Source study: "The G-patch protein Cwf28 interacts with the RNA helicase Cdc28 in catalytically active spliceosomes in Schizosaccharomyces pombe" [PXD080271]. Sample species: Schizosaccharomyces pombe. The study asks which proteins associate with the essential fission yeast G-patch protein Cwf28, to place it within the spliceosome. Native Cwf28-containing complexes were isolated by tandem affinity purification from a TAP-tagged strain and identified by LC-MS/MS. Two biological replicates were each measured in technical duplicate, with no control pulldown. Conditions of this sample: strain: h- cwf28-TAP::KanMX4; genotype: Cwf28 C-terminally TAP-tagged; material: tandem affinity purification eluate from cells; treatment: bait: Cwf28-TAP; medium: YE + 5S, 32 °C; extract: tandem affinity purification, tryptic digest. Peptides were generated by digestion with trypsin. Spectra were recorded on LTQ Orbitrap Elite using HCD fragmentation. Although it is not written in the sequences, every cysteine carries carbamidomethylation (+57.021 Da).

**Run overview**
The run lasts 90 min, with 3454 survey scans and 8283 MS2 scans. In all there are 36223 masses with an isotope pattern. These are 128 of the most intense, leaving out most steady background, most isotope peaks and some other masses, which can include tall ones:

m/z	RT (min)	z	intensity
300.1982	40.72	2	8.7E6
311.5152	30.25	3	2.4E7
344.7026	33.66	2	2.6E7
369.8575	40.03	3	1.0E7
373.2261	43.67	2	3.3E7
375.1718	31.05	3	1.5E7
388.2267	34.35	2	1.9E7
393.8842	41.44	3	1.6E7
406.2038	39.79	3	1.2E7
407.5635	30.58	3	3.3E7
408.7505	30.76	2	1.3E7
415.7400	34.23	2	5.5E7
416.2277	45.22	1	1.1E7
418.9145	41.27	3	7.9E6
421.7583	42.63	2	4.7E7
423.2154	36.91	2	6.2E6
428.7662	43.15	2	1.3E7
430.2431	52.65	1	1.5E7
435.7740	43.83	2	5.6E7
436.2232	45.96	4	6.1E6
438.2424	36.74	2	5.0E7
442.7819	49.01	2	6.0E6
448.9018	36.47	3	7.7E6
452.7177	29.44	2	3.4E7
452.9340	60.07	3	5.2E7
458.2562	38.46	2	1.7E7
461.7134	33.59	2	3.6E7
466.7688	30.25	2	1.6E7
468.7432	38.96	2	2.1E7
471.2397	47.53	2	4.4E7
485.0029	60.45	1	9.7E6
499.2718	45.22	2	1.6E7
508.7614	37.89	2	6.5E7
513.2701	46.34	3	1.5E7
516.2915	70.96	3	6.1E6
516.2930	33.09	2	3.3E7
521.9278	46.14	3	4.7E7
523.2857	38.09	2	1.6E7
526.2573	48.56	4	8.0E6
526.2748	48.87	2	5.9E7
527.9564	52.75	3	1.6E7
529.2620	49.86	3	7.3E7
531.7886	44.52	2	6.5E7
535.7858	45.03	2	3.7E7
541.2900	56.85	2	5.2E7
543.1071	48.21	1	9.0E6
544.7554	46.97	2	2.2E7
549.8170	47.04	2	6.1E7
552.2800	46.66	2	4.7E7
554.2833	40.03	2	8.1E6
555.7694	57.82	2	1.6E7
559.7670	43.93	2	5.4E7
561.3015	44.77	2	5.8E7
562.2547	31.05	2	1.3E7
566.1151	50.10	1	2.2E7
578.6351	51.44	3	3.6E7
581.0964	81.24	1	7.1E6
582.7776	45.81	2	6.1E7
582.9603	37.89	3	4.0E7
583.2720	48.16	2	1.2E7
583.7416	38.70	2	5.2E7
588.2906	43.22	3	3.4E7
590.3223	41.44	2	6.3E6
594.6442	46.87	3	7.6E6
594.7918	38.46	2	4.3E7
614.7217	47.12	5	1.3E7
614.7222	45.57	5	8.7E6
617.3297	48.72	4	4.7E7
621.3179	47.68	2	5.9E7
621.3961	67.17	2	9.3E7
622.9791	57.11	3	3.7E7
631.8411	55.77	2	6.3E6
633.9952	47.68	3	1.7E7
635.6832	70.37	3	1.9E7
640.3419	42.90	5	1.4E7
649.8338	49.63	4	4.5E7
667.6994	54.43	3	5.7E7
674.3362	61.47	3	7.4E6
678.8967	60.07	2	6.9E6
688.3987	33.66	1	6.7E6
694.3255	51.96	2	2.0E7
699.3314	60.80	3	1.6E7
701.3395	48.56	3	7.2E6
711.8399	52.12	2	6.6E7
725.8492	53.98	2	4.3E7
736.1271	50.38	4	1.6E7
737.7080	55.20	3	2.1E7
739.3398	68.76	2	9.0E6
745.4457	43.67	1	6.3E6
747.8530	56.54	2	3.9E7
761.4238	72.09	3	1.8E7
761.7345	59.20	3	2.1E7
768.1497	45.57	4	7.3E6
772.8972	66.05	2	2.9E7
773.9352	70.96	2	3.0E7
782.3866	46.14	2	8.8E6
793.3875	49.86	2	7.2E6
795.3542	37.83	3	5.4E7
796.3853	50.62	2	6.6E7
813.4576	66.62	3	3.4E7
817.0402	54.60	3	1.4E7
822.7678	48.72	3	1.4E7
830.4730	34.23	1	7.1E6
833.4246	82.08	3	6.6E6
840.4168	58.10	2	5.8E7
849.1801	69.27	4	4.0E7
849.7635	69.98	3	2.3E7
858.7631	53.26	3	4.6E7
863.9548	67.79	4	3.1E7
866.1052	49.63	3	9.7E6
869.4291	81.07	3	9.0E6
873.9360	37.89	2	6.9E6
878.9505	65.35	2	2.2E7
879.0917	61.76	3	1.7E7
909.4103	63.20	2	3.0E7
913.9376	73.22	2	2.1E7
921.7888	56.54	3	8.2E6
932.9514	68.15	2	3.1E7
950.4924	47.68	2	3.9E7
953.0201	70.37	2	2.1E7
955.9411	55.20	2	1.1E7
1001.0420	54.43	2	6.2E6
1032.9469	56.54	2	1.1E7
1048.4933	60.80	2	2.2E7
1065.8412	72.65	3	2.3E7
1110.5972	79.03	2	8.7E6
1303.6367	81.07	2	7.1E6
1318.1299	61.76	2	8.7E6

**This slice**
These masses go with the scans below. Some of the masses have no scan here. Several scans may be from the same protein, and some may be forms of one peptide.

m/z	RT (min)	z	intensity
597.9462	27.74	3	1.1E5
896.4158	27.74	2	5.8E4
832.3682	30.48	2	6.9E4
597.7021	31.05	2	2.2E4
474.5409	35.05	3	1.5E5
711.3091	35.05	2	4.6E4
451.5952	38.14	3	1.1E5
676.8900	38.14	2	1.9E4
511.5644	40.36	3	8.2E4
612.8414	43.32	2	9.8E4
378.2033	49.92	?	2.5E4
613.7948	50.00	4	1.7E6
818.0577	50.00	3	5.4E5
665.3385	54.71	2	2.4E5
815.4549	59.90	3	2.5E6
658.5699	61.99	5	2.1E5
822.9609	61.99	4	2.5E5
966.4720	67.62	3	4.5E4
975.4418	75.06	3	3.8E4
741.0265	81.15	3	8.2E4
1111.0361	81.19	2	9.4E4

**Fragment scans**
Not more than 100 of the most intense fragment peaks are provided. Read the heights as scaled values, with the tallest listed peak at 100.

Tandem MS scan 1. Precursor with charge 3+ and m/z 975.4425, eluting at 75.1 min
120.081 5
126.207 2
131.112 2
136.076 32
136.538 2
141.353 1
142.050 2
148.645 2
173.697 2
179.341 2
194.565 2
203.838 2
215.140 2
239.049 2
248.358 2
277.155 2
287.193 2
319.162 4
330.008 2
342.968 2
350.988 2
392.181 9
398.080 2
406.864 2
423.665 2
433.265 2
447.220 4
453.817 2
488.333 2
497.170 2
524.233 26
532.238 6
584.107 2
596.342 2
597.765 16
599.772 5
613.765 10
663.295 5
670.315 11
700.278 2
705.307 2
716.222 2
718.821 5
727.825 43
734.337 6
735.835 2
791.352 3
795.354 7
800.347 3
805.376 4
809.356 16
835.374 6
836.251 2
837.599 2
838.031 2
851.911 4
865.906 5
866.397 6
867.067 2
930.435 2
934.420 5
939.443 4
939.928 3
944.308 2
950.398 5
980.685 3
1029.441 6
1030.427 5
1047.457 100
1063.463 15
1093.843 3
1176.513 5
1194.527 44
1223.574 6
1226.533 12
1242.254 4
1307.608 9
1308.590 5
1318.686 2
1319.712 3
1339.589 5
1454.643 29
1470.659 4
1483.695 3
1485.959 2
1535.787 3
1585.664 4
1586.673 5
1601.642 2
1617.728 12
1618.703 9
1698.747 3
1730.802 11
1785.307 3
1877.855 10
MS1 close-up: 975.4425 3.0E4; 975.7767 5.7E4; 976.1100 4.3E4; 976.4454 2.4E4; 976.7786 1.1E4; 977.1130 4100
Top candidate: RLEDGSFEEYLDYLFPDTATDQGDK (prob. 99%)
Protein: Pre-mRNA-splicing factor cwf4 (cwf4, P87312)
Ions assigned: 120.081 -> imm(F), 136.076 -> imm(Y), 277.155 -> YL internal, 319.162 -> y3, 392.181 -> YLD internal, 447.220 -> y4, 524.233 -> y10 2+, 532.238 -> b9 2+, 597.765 -> y11 2+, 613.765 -> b10 2+, 663.295 -> y6, 670.315 -> b11 2+, 718.821 -> b12-H2O 2+, 727.825 -> b12 2+, 734.337 -> y7, 735.835 -> y13 2+, 800.347 -> b13-H2O 2+, 805.376 -> b7, 809.356 -> b13 2+, 835.374 -> y8, 865.906 -> b14 2+, 930.435 -> b15-H2O 2+, 934.420 -> b8, 939.443 -> b15 2+, 950.398 -> y9, 1029.441 -> y10-H2O, 1030.427 -> y10-NH3, 1047.457 -> y10, 1063.463 -> b9, 1176.513 -> y11-H2O, 1194.527 -> y11, 1226.533 -> b10, 1307.608 -> y12, 1454.643 -> b12, 1470.659 -> y13, 1617.728 -> b13, 1730.802 -> b14, 1877.855 -> b15

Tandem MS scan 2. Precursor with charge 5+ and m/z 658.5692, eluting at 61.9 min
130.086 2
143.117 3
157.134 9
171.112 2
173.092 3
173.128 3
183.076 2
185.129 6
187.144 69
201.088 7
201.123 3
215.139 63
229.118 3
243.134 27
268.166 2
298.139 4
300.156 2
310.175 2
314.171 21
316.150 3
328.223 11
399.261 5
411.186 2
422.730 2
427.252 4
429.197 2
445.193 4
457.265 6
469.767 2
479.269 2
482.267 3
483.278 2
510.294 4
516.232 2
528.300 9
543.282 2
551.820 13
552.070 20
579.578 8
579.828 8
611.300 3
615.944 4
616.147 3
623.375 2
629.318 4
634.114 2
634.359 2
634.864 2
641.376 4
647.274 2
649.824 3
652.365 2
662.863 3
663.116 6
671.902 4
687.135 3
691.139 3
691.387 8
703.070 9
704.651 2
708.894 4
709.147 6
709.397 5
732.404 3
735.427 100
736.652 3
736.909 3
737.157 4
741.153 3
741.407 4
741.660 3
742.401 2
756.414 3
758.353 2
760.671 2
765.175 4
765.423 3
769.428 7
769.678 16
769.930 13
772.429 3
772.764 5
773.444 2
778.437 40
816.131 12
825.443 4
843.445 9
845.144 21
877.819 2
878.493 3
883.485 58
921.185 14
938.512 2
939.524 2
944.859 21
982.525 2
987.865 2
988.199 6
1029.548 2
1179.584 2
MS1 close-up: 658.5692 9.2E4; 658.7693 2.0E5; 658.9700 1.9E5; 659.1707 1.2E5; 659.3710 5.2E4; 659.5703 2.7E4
Top candidate: TLLEAIDSIEPPARPTDKPLRLPLQDVYK (prob. 90%)
Protein: Elongation factor 1-alpha-A (tef101, P0CT53) (or a close relative)
Ions assigned: 130.086 -> y1-NH3, 157.134 -> AI-CO internal, 173.092 -> EA-CO internal, 173.128 -> SI-CO internal, 183.076 -> EA-H2O internal, 185.129 -> AI internal, 187.144 -> a2, 201.088 -> EA internal, 201.123 -> SI internal, 215.139 -> b2, 229.118 -> ID internal, 243.134 -> LE internal, 298.139 -> IDS-H2O internal, 300.156 -> AID internal, 310.175 -> y2, 314.171 -> LEA internal, 316.150 -> IDS internal, 328.223 -> b3, 422.730 -> y7-H2O 2+, 427.252 -> LLEA internal, 429.197 -> EAID internal, 445.193 -> DSIE internal, 457.265 -> b4, 479.269 -> y8-H2O 2+, 510.294 -> b5-H2O, 528.300 -> b5, 623.375 -> b6-H2O, 652.365 -> PTDKPL internal, 703.070 -> y18 3+, 735.427 -> y19 3+, 756.414 -> b7, 778.437 -> y20 3+, 816.131 -> y21 3+, 825.443 -> b8-H2O, 843.445 -> b8, 845.144 -> y22 3+, 883.485 -> y23 3+, 921.185 -> y24 3+, 938.512 -> b9-H2O, 944.859 -> y25 3+, 987.865 -> y26 3+, 988.199 -> y26 3+ iso1

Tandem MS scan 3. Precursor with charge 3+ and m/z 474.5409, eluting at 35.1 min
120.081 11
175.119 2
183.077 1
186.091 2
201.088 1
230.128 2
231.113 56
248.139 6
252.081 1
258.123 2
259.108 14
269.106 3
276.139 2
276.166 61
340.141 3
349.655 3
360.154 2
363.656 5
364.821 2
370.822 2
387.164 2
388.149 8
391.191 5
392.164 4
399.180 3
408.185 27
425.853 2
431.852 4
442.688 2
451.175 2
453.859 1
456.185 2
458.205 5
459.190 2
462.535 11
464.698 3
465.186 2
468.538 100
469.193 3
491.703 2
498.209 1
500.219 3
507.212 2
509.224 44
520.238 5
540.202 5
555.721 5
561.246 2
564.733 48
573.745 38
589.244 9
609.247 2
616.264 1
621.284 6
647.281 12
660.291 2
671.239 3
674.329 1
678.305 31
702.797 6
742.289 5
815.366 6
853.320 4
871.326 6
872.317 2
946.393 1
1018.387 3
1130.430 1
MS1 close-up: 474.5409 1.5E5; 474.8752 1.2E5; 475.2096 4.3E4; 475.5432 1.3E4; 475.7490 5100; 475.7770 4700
Top candidate: QFEAMHGTEDTR (prob. 99%)
Protein: Pre-mRNA-splicing factor cwf4 (cwf4, P87312)
Ions assigned: 120.081 -> imm(F), 175.119 -> y1, 183.077 -> EA-H2O internal, 201.088 -> EA internal, 248.139 -> a2, 258.123 -> b2-H2O, 259.108 -> b2-NH3, 269.106 -> MH internal, 276.166 -> y2, 340.141 -> AMH internal, 363.656 -> b6-H2O 2+, 387.164 -> b3-H2O, 388.149 -> b3-NH3, 391.191 -> y3, 392.164 -> b7-H2O 2+, 399.180 -> y7-H2O 2+, 408.185 -> y7 2+, 431.852 -> y11 3+, 442.688 -> b8-H2O 2+, 458.205 -> b4-H2O, 459.190 -> b4-NH3, 464.698 -> y8-H2O 2+, 468.538 -> prec-H2O 3+, 500.219 -> y9-H2O 2+, 507.212 -> b9-H2O 2+, 509.224 -> y9 2+, 520.238 -> y4, 573.745 -> y10 2+, 589.244 -> b5-H2O, 621.284 -> y5, 647.281 -> y11 2+, 660.291 -> y6-H2O, 678.305 -> y6, 815.366 -> y7

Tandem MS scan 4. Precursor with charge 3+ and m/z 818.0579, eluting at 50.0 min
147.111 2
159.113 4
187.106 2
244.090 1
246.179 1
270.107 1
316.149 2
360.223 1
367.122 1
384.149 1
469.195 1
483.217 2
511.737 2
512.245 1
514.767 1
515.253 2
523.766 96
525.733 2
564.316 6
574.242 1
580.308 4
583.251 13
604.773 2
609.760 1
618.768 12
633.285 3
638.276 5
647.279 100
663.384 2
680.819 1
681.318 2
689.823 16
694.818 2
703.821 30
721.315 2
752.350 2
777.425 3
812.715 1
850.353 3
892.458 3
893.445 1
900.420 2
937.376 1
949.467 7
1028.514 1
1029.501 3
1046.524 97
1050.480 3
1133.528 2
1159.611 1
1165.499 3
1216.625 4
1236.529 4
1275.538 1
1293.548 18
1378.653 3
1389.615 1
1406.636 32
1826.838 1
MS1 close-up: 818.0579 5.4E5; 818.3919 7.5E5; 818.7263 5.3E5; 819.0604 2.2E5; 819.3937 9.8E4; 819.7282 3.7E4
Top candidate: SVEMHHESLDAGLPGDNVGFNVK (prob. 99%)
Protein: Elongation factor 1-alpha-A (tef101, P0CT53) (or a close relative)
Ions assigned: 147.111 -> y1, 159.113 -> a2, 187.106 -> b2, 244.090 -> DAG internal, 246.179 -> y2, 270.107 -> PGD internal, 316.149 -> b3, 360.223 -> y3, 384.149 -> PGDN internal, 469.195 -> b8 2+, 483.217 -> PGDNV internal, 514.767 -> y10-H2O 2+, 515.253 -> y10-NH3 2+, 523.766 -> y10 2+, 525.733 -> b9 2+, 564.316 -> y5, 574.242 -> b10-H2O 2+, 580.308 -> y11 2+, 583.251 -> b10 2+, 609.760 -> b11-H2O 2+, 618.768 -> b11 2+, 638.276 -> b12-H2O 2+, 647.279 -> b12 2+, 663.384 -> y6, 694.818 -> b13-H2O 2+, 703.821 -> b13 2+, 721.315 -> b6, 752.350 -> b14 2+, 777.425 -> y7, 850.353 -> b7, 892.458 -> y8, 937.376 -> b8, 949.467 -> y9, 1028.514 -> y10-H2O, 1029.501 -> y10-NH3, 1046.524 -> y10, 1050.480 -> b9, 1133.528 -> y21 2+, 1159.611 -> y11, 1165.499 -> b10, 1216.625 -> y12, 1236.529 -> b11, 1275.538 -> b12-H2O, 1293.548 -> b12, 1406.636 -> b13

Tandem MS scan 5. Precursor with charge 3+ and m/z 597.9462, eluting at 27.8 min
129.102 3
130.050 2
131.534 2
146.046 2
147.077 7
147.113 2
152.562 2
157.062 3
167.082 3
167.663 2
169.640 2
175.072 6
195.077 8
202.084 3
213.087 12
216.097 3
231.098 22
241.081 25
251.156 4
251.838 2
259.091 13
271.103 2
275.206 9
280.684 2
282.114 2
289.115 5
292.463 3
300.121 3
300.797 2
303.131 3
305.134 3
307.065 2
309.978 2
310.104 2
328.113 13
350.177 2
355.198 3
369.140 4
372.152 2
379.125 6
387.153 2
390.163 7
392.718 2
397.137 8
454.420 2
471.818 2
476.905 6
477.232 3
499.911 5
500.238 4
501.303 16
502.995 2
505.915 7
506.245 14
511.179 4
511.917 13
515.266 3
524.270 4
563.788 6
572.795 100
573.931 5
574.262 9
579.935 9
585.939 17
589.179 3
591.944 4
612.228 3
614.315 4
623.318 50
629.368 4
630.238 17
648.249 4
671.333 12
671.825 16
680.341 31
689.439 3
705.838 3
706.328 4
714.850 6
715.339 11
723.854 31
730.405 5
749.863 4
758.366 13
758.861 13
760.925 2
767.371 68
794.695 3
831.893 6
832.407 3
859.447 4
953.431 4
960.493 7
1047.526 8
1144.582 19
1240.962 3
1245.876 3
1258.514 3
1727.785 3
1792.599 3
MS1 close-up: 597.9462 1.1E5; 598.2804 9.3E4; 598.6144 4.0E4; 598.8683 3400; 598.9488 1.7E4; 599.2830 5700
Top candidate: EESSNTPSTETQPEKK (prob. 99%)
Protein: Polyadenylate-binding protein, cytoplasmic and nuclear (pab1, P31209)
Ions assigned: 129.102 -> y1-H2O, 147.077 -> SS-CO internal, 147.113 -> y1, 157.062 -> SS-H2O internal, 175.072 -> SS internal, 202.084 -> SN internal, 216.097 -> NT internal, 231.098 -> a2, 241.081 -> b2-H2O, 251.156 -> y4 2+, 259.091 -> b2, 271.103 -> SSN-H2O internal, 275.206 -> y2, 289.115 -> SSN internal, 303.131 -> SNT internal, 328.113 -> b3-H2O, 355.198 -> PEK internal, 390.163 -> SSNT internal, 501.303 -> y4, 511.917 -> y14 3+, 515.266 -> y9-H2O 2+, 524.270 -> y9 2+, 563.788 -> y10-H2O 2+, 572.795 -> y10 2+, 591.944 -> prec-H2O 3+, 614.315 -> y11-H2O 2+, 623.318 -> y11 2+, 629.368 -> y5, 630.238 -> b6-H2O, 648.249 -> b6, 671.333 -> y12-H2O 2+, 671.825 -> y12-NH3 2+, 680.341 -> y12 2+, 714.850 -> y13-H2O 2+, 715.339 -> y13-NH3 2+, 723.854 -> y13 2+, 730.405 -> y6, 758.366 -> y14-H2O 2+, 758.861 -> y14-NH3 2+, 767.371 -> y14 2+, 831.893 -> y15 2+, 859.447 -> y7, 960.493 -> y8, 1047.526 -> y9, 1144.582 -> y10

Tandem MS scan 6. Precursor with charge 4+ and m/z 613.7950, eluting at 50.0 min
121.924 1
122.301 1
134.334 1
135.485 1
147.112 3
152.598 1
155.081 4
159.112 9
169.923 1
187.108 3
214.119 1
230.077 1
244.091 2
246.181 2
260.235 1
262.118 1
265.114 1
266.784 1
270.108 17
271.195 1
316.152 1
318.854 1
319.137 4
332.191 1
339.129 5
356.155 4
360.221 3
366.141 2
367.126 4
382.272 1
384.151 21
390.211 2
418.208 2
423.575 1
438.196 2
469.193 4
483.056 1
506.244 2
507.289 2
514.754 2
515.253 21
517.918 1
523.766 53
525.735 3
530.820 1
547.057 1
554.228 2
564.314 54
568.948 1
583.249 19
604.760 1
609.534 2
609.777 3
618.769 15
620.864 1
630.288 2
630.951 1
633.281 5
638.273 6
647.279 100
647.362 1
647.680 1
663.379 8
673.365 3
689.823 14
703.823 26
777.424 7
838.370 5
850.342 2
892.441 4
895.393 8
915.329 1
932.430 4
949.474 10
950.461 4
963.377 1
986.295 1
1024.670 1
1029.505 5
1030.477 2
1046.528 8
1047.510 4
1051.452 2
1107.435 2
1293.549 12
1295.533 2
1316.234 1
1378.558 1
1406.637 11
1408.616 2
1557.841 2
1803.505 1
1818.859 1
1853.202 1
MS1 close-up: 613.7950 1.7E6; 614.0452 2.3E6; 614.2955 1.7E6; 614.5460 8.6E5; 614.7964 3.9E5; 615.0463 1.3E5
The same neutral mass as scan 4, at another charge and at about the same time. Shared peaks include scan 4's y3, y5, y6, y7, y8, y9, y10 and y10 2+.
Top candidate: SVEMHHESLDAGLPGDNVGFNVK (prob. 99%)
Protein: Elongation factor 1-alpha-A (tef101, P0CT53) (or a close relative)
Ions assigned: 147.112 -> y1, 155.081 -> PG internal, 159.112 -> a2, 187.108 -> b2, 214.119 -> NV internal, 230.077 -> DN internal, 244.091 -> DAG internal, 246.181 -> y2, 262.118 -> FN internal, 270.108 -> PGD internal, 316.152 -> b3, 319.137 -> GFN internal, 332.191 -> y6 2+, 360.221 -> y3, 384.151 -> PGDN internal, 418.208 -> NVGF internal, 469.193 -> b8 2+, 507.289 -> y4, 514.754 -> y10-H2O 2+, 515.253 -> y10-NH3 2+, 523.766 -> y10 2+, 525.735 -> b9 2+, 564.314 -> y5, 583.249 -> b10 2+, 609.534 -> prec-NH3 4+, 618.769 -> b11 2+, 630.288 -> b18 3+, 638.273 -> b12-H2O 2+, 647.279 -> b12 2+, 663.379 -> y6, 703.823 -> b13 2+, 777.424 -> y7, 838.370 -> b16 2+, 850.342 -> b7, 892.441 -> y8, 895.393 -> b17 2+, 932.430 -> y9-NH3, 949.474 -> y9, 1029.505 -> y10-NH3, 1046.528 -> y10, 1293.549 -> b12, 1406.637 -> b13

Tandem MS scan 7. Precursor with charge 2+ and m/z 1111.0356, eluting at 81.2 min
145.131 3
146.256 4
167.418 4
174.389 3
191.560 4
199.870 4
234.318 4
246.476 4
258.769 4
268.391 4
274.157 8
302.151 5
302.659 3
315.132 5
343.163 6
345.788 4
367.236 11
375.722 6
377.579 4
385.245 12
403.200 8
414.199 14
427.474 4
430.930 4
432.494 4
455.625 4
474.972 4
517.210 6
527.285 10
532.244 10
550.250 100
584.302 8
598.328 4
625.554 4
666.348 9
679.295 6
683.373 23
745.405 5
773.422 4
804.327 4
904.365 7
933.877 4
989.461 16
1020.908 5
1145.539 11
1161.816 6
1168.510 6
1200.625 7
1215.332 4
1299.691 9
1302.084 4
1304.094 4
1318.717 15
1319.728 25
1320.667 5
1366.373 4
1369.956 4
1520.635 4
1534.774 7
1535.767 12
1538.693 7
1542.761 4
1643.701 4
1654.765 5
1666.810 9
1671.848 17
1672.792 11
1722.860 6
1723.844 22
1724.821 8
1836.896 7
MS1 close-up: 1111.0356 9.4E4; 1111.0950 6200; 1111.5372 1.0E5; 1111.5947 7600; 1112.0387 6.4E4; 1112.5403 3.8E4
Top candidate: VNEAIGVLQEFVDQEPGFTE (prob. 99%)
Protein: Polyadenylate-binding protein, cytoplasmic and nuclear (pab1, P31209)
Ions assigned: 302.151 -> PGF internal, 315.132 -> NEA internal, 343.163 -> b3, 403.200 -> PGFT internal, 414.199 -> b4, 527.285 -> b5, 532.244 -> y5-H2O, 550.250 -> y5, 584.302 -> b6, 666.348 -> b7-NH3, 679.295 -> y6, 683.373 -> b7, 904.365 -> y8-H2O, 1168.510 -> y10, 1200.625 -> b11, 1299.691 -> b12, 1538.693 -> y13, 1542.761 -> b14, 1654.765 -> b15-NH3, 1671.848 -> b15

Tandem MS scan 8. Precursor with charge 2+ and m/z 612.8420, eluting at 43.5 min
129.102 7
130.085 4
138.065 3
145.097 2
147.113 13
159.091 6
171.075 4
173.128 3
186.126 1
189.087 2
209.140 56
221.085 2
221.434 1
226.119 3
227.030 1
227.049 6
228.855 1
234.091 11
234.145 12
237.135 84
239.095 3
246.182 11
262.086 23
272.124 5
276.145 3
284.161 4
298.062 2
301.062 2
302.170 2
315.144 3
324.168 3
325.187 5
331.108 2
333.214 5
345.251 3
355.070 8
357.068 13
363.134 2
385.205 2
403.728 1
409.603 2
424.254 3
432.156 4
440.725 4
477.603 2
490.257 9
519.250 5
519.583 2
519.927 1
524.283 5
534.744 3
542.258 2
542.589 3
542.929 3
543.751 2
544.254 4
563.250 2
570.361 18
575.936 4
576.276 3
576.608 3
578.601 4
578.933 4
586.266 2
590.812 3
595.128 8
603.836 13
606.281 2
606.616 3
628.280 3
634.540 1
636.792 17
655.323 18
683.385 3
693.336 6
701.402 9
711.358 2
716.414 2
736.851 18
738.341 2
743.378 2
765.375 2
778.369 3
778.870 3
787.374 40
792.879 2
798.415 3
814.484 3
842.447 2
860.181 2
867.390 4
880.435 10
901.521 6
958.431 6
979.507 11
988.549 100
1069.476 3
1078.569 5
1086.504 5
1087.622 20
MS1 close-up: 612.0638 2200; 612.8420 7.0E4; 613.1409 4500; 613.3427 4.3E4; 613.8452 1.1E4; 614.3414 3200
Top candidate: HVSSLMPQVVK (prob. 99%)
Protein: Pre-mRNA-splicing factor cwf4 (cwf4, P87312)
Ions assigned: 129.102 -> y1-H2O, 130.085 -> y1-NH3, 147.113 -> y1, 209.140 -> a2, 226.119 -> PQ internal, 237.135 -> b2, 246.182 -> y2, 324.168 -> b3, 325.187 -> PQV internal, 345.251 -> y3, 424.254 -> PQVV internal, 440.725 -> b8 2+, 490.257 -> b9 2+, 524.283 -> b5, 570.361 -> y5, 603.836 -> prec-H2O 2+, 655.323 -> b6, 701.402 -> y6, 814.484 -> y7, 880.435 -> b8, 901.521 -> y8, 979.507 -> b9, 988.549 -> y9, 1078.569 -> b10, 1087.622 -> y10

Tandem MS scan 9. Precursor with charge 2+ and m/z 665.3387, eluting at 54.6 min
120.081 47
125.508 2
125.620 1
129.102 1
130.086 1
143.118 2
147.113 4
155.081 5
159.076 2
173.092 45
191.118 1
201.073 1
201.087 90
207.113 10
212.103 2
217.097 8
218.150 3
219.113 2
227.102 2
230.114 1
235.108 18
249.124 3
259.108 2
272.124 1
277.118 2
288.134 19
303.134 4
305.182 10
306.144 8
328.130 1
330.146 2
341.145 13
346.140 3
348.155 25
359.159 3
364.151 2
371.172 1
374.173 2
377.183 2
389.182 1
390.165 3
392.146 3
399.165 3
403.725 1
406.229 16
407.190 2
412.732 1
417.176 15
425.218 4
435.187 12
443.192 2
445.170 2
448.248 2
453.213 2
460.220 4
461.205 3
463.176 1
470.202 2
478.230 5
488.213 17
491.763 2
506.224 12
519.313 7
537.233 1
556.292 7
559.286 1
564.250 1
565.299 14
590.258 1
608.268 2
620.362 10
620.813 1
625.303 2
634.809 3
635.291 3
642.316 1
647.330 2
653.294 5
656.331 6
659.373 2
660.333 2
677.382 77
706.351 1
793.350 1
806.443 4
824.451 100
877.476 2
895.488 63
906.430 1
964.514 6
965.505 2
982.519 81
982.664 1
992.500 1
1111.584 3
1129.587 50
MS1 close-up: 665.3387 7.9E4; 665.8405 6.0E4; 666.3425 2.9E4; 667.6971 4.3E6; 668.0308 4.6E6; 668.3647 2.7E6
Top candidate: AEFSAFGTITSAK (prob. 99%)
Protein: Polyadenylate-binding protein, cytoplasmic and nuclear (pab1, P31209)
Ions assigned: 120.081 -> imm(F), 129.102 -> y1-H2O, 130.086 -> y1-NH3, 147.113 -> y1, 159.076 -> SA internal, 173.092 -> a2, 191.118 -> AF-CO internal, 201.087 -> b2, 207.113 -> FS-CO internal, 217.097 -> FS-H2O internal, 218.150 -> y2, 219.113 -> AF internal, 235.108 -> FS internal, 249.124 -> EF-CO internal, 259.108 -> EF-H2O internal, 277.118 -> EF internal, 288.134 -> FSA-H2O internal, 305.182 -> y3, 306.144 -> FSA internal, 330.146 -> b3-H2O, 346.140 -> EFS-H2O internal, 348.155 -> b3, 364.151 -> EFS internal, 377.183 -> AFGT internal, 403.725 -> y8-H2O 2+, 406.229 -> y4, 407.190 -> a4, 412.732 -> y8 2+, 417.176 -> b4-H2O, 435.187 -> b4, 448.248 -> y9 2+, 453.213 -> FSAF internal, 478.230 -> a5, 488.213 -> b5-H2O, 491.763 -> y10 2+, 506.224 -> b5, 519.313 -> y5, 556.292 -> y11-H2O 2+, 565.299 -> y11 2+, 620.362 -> y6, 620.813 -> y12-H2O 2+, 653.294 -> b6, 656.331 -> prec-H2O 2+, 659.373 -> y7-H2O, 677.382 -> y7, 793.350 -> b8-H2O, 806.443 -> y8-H2O, 824.451 -> y8, 877.476 -> y9-H2O, 895.488 -> y9, 906.430 -> b9-H2O, 964.514 -> y10-H2O, 982.519 -> y10, 1111.584 -> y11-H2O, 1129.587 -> y11

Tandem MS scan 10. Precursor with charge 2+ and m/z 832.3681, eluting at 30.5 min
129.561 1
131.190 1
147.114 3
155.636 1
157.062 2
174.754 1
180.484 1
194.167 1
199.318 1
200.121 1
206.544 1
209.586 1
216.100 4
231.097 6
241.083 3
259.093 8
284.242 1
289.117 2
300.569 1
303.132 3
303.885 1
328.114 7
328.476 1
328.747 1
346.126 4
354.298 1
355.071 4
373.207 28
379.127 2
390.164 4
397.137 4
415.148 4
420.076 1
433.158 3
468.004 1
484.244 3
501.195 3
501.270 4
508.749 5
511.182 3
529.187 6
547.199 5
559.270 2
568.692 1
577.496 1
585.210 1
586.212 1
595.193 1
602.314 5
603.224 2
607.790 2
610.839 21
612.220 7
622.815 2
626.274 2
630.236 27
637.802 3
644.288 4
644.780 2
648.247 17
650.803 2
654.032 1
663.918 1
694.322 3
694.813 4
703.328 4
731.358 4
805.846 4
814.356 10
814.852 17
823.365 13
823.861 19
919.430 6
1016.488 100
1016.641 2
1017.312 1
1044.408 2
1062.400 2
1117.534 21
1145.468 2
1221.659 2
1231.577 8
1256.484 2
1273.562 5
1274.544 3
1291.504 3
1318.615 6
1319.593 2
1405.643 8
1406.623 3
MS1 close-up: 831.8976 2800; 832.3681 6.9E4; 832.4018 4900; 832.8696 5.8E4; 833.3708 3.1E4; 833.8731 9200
Compared with scan 5, this peptide measures about 128.10 Da lighter. The peaks in common include scan 5's b2, b6 and y1. Moved by the same mass: that scan's y4 to 373.207 (y3 here), y5 to 501.270 (y4 here), y6 to 602.314 (y5 here), y7 to 731.358 (y6 here), y9 to 919.430 (y8 here).
Top candidate: EESSNTPSTETQPEK (prob. 99%)
Protein: Polyadenylate-binding protein, cytoplasmic and nuclear (pab1, P31209)
Ions assigned: 147.114 -> y1, 216.100 -> NT internal, 231.097 -> a2, 241.083 -> b2-H2O, 259.093 -> b2, 289.117 -> SSN internal, 303.132 -> SNT internal, 328.114 -> b3-H2O, 346.126 -> b3, 373.207 -> y3, 390.164 -> SSNT internal, 415.148 -> b4-H2O, 433.158 -> b4, 484.244 -> y4-NH3, 501.270 -> y4, 508.749 -> y9 2+, 529.187 -> b5-H2O, 547.199 -> b5, 559.270 -> y10 2+, 602.314 -> y5, 607.790 -> y11-NH3 2+, 630.236 -> b6-H2O, 644.288 -> PSTETQ internal, 648.247 -> b6, 650.803 -> y12-H2O 2+, 694.322 -> y13-H2O 2+, 694.813 -> y13-NH3 2+, 703.328 -> y13 2+, 731.358 -> y6, 823.365 -> prec-H2O 2+, 823.861 -> prec-NH3 2+, 919.430 -> y8, 1016.488 -> y9, 1044.408 -> b10-H2O, 1117.534 -> y10, 1145.468 -> b11-H2O, 1231.577 -> y11, 1318.615 -> y12, 1405.643 -> y13

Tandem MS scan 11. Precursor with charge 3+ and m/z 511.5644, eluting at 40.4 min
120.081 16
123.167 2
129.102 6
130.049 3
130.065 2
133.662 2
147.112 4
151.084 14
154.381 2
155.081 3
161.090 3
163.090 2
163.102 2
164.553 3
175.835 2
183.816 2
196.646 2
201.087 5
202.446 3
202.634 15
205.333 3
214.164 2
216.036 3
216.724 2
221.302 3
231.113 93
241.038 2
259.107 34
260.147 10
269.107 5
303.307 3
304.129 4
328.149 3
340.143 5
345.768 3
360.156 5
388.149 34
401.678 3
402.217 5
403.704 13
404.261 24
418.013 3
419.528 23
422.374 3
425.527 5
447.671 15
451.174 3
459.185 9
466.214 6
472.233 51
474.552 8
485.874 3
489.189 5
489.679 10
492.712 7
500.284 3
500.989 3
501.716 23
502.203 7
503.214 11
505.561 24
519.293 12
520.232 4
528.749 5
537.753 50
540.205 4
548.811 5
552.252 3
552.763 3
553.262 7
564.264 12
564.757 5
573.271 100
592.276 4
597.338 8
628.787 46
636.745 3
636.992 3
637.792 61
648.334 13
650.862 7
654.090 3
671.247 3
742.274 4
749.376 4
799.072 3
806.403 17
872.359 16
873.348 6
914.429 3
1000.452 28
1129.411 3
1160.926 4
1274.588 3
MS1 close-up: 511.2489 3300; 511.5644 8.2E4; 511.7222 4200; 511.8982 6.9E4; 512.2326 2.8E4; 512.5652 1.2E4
Top candidate: (pyro)-QFEAMHGTEDTRK (prob. 99%)
Protein: Pre-mRNA-splicing factor cwf4 (cwf4, P87312)
Ions assigned: 120.081 -> imm(F), 129.102 -> y1-H2O, 147.112 -> y1, 201.087 -> EA internal, 202.634 -> y3 2+, 231.113 -> a2, 259.107 -> b2, 260.147 -> y4 2+, 269.107 -> MH internal, 340.143 -> AMH internal, 360.156 -> a3, 388.149 -> b3, 403.704 -> y7 2+, 404.261 -> y3, 425.527 -> y11 3+, 459.185 -> b4, 472.233 -> y8 2+, 474.552 -> y12 3+, 505.561 -> prec-H2O 3+, 519.293 -> y4, 528.749 -> y9-H2O 2+, 537.753 -> y9 2+, 564.264 -> y10-H2O 2+, 564.757 -> y10-NH3 2+, 573.271 -> y10 2+, 628.787 -> y11-H2O 2+, 637.792 -> y11 2+, 648.334 -> y5, 749.376 -> y6, 806.403 -> y7, 1129.411 -> b10, 1274.588 -> y11

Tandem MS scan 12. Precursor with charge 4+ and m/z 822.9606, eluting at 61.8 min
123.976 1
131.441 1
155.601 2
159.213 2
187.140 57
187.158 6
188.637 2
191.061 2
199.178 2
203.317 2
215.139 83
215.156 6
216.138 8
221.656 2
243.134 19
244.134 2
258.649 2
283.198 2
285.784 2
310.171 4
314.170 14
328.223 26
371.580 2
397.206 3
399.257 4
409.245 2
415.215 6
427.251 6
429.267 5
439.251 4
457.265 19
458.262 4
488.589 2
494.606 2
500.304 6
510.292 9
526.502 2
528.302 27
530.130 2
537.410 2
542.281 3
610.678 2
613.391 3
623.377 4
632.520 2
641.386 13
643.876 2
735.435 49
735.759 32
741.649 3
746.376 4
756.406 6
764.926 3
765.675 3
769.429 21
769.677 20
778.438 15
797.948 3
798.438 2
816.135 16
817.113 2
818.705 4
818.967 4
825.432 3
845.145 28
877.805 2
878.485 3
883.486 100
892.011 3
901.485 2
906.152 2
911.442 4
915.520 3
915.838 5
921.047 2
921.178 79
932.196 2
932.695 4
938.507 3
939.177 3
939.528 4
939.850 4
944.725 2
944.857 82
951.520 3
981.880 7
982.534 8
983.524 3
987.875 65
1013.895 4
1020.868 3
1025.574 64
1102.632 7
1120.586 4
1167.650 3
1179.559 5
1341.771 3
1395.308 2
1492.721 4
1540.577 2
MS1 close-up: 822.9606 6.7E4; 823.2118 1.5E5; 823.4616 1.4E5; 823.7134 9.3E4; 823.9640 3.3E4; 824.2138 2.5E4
The same neutral mass as scan 2, in a different charge state and at about the same time. The peaks in common include that scan's b7, y20 3+, y21 3+, y22 3+, y23 3+, y24 3+, y25 3+ and y26 3+.
Top candidate: TLLEAIDSIEPPARPTDKPLRLPLQDVYK (prob. 99%)
Protein: Elongation factor 1-alpha-A (tef101, P0CT53) (or a close relative)
Ions assigned: 215.139 -> b2, 243.134 -> LE internal, 314.170 -> LEA internal, 328.223 -> b3, 409.245 -> y3, 429.267 -> a4, 439.251 -> b4-H2O, 457.265 -> b4, 510.292 -> b5-H2O, 528.302 -> b5, 613.391 -> a6, 623.377 -> b6-H2O, 641.386 -> b6, 756.406 -> b7, 769.429 -> y27 4+, 769.677 -> y27 4+ iso1, 778.438 -> y20 3+, 816.135 -> y21 3+, 818.705 -> prec-NH3 4+, 825.432 -> b8-H2O, 845.145 -> y22 3+, 883.486 -> y23 3+, 892.011 -> y15 2+, 921.178 -> y24 3+, 944.857 -> y25 3+, 987.875 -> y26 3+, 1025.574 -> y27 3+, 1102.632 -> y19 2+

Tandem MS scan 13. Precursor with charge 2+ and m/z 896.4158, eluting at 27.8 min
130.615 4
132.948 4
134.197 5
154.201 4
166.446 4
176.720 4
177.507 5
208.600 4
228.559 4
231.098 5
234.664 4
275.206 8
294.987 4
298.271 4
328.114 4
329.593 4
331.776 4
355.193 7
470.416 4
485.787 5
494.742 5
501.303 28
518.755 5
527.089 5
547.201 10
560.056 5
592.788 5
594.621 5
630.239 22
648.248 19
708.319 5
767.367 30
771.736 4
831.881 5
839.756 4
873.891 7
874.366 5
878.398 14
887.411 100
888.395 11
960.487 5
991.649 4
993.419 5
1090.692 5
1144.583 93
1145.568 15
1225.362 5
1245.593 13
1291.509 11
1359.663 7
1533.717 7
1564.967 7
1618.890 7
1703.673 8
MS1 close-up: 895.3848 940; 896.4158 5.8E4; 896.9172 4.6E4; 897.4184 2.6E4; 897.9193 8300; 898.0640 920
Same neutral mass as scan 5, at another charge and at about the same time. The peaks in common include scan 5's b6, y2, y4, y8, y10, y14 2+ and y15 2+.
Top candidate: EESSNTPSTETQPEKK (prob. 99%)
Protein: Polyadenylate-binding protein, cytoplasmic and nuclear (pab1, P31209)
Ions assigned: 231.098 -> a2, 275.206 -> y2, 328.114 -> b3-H2O, 355.193 -> PEK internal, 501.303 -> y4, 547.201 -> b5, 630.239 -> b6-H2O, 648.248 -> b6, 767.367 -> y14 2+, 831.881 -> y15 2+, 887.411 -> prec-H2O 2+, 960.487 -> y8, 1144.583 -> y10, 1291.509 -> b12, 1359.663 -> y12, 1533.717 -> y14

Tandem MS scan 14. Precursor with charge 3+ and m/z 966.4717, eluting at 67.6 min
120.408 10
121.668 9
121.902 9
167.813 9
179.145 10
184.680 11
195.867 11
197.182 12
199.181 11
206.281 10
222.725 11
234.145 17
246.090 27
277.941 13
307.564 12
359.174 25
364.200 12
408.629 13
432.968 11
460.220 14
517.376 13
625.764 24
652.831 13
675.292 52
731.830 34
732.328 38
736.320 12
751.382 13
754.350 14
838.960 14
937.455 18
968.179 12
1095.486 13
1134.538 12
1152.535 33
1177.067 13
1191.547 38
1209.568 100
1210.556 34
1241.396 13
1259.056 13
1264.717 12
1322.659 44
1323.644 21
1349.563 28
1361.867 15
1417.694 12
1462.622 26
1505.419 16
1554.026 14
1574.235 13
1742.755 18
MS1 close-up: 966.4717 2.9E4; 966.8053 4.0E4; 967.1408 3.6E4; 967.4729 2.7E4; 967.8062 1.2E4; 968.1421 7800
Top candidate: NMITGTSQADCAVLIIGGGTGEFEAGISK (prob. 90%)
Protein: Elongation factor 1-alpha-A (tef101, P0CT53)
Ions assigned: 234.145 -> y2, 246.090 -> b2, 359.174 -> b3, 460.220 -> b4, 652.831 -> y14-H2O 2+, 751.382 -> y7, 937.455 -> y9, 1134.538 -> y12-H2O, 1152.535 -> y12, 1191.547 -> y13-H2O, 1209.568 -> y13, 1322.659 -> y14, 1349.563 -> b13

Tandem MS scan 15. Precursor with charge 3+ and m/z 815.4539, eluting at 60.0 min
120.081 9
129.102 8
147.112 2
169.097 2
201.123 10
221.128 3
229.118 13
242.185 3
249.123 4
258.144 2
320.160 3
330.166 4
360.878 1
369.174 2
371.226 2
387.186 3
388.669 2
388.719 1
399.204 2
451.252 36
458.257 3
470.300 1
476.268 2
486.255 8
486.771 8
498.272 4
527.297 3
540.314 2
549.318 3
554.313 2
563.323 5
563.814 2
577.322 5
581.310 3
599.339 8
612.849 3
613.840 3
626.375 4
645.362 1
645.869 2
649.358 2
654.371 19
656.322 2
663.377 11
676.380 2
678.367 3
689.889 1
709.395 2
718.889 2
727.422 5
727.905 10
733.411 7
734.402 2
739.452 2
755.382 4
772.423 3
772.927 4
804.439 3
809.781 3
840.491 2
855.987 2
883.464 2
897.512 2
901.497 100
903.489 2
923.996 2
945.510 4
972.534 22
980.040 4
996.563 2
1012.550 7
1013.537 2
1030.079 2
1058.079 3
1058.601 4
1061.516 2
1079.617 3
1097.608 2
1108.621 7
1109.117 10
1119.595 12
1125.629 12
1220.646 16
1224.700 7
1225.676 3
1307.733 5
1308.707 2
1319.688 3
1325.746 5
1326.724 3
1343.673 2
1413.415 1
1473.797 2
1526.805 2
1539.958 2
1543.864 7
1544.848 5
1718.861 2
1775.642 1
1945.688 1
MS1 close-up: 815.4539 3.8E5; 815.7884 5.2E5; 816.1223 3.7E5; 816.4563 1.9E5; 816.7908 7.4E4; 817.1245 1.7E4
Top candidate: VETGVIKPGMIVTFAPAGVTTEVK (prob. 99%)
Protein: Elongation factor 1-alpha-A (tef101, P0CT53) (or a close relative)
Ions assigned: 120.081 -> imm(F), 129.102 -> y1-H2O, 147.112 -> y1, 169.097 -> AP internal, 201.123 -> a2, 221.128 -> TF-CO internal, 229.118 -> b2, 242.185 -> IK internal, 249.123 -> TF internal, 258.144 -> TGV internal, 320.160 -> TFA internal, 330.166 -> b3, 369.174 -> b4-H2O, 371.226 -> TGVI internal, 387.186 -> b4, 399.204 -> PGMI internal, 451.252 -> y9 2+, 458.257 -> y4-H2O, 476.268 -> y4, 486.255 -> b5, 486.771 -> y10 2+, 498.272 -> b10-NH3 2+, 554.313 -> b11-H2O 2+, 563.323 -> b11 2+, 577.322 -> y5, 599.339 -> b6, 612.849 -> b12 2+, 654.371 -> b13-H2O 2+, 663.377 -> b13 2+, 676.380 -> y6, 727.422 -> b7, 727.905 -> b14-H2O 2+, 733.411 -> y7, 772.423 -> b15 2+, 772.927 -> b15 2+ iso1, 804.439 -> y8, 809.781 -> prec-NH3 3+, 901.497 -> y9, 972.534 -> y10, 980.040 -> y19 2+, 1012.550 -> b10, 1058.079 -> y21 2+, 1108.621 -> y22 2+, 1109.117 -> y22 2+ iso1, 1119.595 -> y11, 1125.629 -> b11, 1220.646 -> y12, 1224.700 -> b12, 1307.733 -> b13-H2O, 1308.707 -> b13-NH3, 1325.746 -> b13, 1526.805 -> b15-NH3, 1543.864 -> b15

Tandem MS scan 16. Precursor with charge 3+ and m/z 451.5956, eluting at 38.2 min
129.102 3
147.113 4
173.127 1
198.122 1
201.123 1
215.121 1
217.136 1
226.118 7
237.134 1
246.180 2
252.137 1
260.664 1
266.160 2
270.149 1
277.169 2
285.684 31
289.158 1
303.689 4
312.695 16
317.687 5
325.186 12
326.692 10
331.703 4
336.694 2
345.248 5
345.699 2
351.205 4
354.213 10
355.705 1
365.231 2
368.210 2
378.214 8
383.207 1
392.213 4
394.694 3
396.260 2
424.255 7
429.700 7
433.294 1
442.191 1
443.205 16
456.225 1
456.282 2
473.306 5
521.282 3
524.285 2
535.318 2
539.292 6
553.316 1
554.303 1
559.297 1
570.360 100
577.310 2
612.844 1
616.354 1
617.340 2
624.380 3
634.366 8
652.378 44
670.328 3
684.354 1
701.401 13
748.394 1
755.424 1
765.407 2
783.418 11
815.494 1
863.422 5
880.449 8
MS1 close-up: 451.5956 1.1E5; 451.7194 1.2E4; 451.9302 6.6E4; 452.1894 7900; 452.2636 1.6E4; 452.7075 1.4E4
Against scan 8, this peptide measures about 128.10 Da heavier. Shared peaks include scan 8's y1, y2, y3, y5 and y6. Shifted by that mass, divided by the ion's charge: that scan's b2 to 365.231 (b3 here), b5 to 652.378 (b6 here), b6 to 783.418 (b7 here), b9 2+ to 554.303 (b10 2+ here).
Top candidate: KHVSSLMPQVVK (prob. 99%)
Protein: Pre-mRNA-splicing factor cwf4 (cwf4, P87312)
Ions assigned: 129.102 -> y1-H2O, 147.113 -> y1, 173.127 -> y3 2+, 198.122 -> PQ-CO internal, 201.123 -> SL internal, 226.118 -> PQ internal, 237.134 -> HV internal, 246.180 -> y2, 266.160 -> b2, 270.149 -> b5 2+, 277.169 -> y5-NH3 2+, 285.684 -> y5 2+, 317.687 -> b6-H2O 2+, 325.186 -> PQV internal, 326.692 -> b6 2+, 345.248 -> y3, 351.205 -> y6 2+, 365.231 -> b3, 383.207 -> b7-H2O 2+, 392.213 -> b7 2+, 424.255 -> PQVV internal, 456.225 -> MPQV internal, 456.282 -> y4-NH3, 473.306 -> y4, 521.282 -> b5-H2O, 539.292 -> b5, 554.303 -> b10 2+, 570.360 -> y5, 612.844 -> y11 2+, 624.380 -> a6, 634.366 -> b6-H2O, 652.378 -> b6, 701.401 -> y6, 755.424 -> a7, 765.407 -> b7-H2O, 783.418 -> b7

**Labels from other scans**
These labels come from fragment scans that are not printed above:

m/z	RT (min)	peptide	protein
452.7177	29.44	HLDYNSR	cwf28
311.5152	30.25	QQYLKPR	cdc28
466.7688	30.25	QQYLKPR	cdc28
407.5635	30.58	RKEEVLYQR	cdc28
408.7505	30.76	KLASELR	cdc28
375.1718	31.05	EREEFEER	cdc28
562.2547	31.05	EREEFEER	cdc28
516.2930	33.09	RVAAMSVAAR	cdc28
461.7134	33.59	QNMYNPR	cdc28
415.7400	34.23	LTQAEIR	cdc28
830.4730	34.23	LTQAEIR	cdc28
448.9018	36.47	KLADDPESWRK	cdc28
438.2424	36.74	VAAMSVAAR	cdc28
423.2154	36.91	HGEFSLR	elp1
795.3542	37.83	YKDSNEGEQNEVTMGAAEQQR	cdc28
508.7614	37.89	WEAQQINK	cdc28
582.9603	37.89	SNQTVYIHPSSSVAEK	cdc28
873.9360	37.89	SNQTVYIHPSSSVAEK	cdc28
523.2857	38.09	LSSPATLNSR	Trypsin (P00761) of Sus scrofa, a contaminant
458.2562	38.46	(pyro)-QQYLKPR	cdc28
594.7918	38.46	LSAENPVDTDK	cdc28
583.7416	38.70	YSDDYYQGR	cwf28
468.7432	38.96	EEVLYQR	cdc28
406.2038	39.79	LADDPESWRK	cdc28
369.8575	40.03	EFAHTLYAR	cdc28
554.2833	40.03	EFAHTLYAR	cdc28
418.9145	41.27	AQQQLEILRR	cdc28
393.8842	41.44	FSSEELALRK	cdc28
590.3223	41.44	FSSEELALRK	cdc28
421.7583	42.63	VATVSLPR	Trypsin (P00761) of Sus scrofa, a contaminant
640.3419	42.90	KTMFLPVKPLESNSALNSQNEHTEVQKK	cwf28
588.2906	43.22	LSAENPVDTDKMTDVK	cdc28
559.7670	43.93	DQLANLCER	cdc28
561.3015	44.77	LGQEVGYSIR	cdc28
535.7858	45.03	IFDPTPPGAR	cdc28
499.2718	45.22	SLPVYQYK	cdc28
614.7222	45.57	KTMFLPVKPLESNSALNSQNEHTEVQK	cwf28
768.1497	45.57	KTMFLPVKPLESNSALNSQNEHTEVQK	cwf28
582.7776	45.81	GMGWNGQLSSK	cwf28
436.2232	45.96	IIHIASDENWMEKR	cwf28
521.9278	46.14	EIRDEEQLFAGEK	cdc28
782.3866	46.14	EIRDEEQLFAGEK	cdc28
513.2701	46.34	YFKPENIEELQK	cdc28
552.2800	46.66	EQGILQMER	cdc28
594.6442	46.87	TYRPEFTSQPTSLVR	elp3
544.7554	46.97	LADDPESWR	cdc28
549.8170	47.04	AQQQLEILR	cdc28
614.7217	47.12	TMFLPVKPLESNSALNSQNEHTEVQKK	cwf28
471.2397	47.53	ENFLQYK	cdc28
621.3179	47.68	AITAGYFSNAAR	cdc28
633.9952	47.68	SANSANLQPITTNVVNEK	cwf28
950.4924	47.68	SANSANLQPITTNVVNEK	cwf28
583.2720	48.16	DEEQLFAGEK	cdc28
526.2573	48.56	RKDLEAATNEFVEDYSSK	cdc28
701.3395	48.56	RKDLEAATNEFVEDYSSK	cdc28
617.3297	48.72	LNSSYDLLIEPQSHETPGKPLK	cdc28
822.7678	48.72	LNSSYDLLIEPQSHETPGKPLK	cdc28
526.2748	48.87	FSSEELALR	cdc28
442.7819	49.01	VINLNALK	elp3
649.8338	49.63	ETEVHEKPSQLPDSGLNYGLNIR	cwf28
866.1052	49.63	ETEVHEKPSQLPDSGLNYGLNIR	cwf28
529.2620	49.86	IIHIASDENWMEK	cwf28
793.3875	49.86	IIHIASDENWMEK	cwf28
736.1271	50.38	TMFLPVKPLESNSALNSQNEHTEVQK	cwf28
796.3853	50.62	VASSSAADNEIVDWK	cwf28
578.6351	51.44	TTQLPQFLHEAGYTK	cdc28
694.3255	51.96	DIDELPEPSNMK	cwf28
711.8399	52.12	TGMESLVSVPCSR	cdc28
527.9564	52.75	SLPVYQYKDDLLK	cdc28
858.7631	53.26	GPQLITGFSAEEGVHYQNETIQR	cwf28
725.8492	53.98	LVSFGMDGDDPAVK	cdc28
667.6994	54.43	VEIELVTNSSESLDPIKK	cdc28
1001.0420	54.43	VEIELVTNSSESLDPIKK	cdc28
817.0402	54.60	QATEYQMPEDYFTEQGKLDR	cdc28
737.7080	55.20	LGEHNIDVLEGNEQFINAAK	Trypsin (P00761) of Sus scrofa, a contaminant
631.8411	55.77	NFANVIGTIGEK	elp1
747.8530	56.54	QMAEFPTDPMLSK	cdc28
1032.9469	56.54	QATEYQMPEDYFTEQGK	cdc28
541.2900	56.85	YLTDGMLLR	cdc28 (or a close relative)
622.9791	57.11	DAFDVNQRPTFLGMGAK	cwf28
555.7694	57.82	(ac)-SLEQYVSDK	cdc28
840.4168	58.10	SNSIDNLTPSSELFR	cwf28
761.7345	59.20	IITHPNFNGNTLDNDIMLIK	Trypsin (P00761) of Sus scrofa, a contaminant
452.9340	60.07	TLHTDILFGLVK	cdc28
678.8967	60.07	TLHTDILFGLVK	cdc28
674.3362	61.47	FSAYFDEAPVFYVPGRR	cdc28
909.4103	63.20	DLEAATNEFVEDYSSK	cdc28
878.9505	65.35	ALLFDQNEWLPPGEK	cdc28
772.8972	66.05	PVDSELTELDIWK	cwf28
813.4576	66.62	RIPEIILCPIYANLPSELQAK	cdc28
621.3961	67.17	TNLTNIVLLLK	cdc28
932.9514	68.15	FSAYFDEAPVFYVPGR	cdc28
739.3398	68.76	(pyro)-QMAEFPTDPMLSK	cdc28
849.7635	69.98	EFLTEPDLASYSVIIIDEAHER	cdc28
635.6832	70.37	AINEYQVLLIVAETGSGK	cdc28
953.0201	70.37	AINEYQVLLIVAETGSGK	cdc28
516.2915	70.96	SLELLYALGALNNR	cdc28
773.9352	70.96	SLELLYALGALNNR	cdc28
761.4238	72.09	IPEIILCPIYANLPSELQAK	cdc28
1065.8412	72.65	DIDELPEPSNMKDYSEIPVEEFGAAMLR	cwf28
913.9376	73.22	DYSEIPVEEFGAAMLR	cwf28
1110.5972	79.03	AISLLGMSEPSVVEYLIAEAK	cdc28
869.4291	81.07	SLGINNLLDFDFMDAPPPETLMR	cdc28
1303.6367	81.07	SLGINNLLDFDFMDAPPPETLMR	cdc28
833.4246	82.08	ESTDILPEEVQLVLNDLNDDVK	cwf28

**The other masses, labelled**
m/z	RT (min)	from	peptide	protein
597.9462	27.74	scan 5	EESSNTPSTETQPEKK	pab1
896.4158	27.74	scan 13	EESSNTPSTETQPEKK	pab1
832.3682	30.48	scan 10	EESSNTPSTETQPEK	pab1
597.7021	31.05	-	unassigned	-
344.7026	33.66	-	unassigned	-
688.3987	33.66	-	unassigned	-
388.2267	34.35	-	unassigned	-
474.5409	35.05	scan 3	QFEAMHGTEDTR	cwf4
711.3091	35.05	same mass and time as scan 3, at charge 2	QFEAMHGTEDTR	cwf4
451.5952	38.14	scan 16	KHVSSLMPQVVK	cwf4
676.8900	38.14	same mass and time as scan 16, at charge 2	KHVSSLMPQVVK	cwf4
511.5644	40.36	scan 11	(pyro)-QFEAMHGTEDTRK	cwf4
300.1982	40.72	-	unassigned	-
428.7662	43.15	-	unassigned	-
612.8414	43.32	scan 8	HVSSLMPQVVK	cwf4
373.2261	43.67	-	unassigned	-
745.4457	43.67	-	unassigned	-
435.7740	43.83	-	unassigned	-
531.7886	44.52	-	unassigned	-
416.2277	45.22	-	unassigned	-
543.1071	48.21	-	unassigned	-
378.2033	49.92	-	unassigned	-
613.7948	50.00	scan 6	SVEMHHESLDAGLPGDNVGFNVK	tef101 (or a close relative)
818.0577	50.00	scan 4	SVEMHHESLDAGLPGDNVGFNVK	tef101 (or a close relative)
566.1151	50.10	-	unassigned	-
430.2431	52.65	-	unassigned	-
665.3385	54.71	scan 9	AEFSAFGTITSAK	pab1
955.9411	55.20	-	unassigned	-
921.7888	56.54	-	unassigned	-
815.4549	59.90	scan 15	VETGVIKPGMIVTFAPAGVTTEVK	tef101 (or a close relative)
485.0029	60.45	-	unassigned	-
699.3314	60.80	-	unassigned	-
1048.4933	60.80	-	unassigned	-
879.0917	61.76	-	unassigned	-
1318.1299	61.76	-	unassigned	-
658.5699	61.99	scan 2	TLLEAIDSIEPPARPTDKPLRLPLQDVYK	tef101 (or a close relative)
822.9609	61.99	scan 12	TLLEAIDSIEPPARPTDKPLRLPLQDVYK	tef101 (or a close relative)
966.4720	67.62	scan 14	NMITGTSQADCAVLIIGGGTGEFEAGISK	tef101
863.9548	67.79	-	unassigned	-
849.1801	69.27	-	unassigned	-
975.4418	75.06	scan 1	RLEDGSFEEYLDYLFPDTATDQGDK	cwf4
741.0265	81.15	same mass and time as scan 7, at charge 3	VNEAIGVLQEFVDQEPGFTE	pab1
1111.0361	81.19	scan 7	VNEAIGVLQEFVDQEPGFTE	pab1
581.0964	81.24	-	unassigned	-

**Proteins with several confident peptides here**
- Scans 1, 3, 8, 11 and 16: 5 peptides of Pre-mRNA-splicing factor cwf4 (cwf4, P87312). These scans cover residues 601-624 and 628-652 of its 674 residues.
- Scans 2, 4, 6, 12, 14 and 15: 4 peptides of Elongation factor 1-alpha-A (tef101, P0CT53). These scans cover residues 101-129, 225-253 and 265-311 of its 460 residues. 3 of the peptides could also come from a close relative.
- Scans 5, 7, 9, 10 and 13: 4 peptides of Polyadenylate-binding protein, cytoplasmic and nuclear (pab1, P31209). These scans cover residues 31-46, 382-394 and 634-653 of its 653 residues.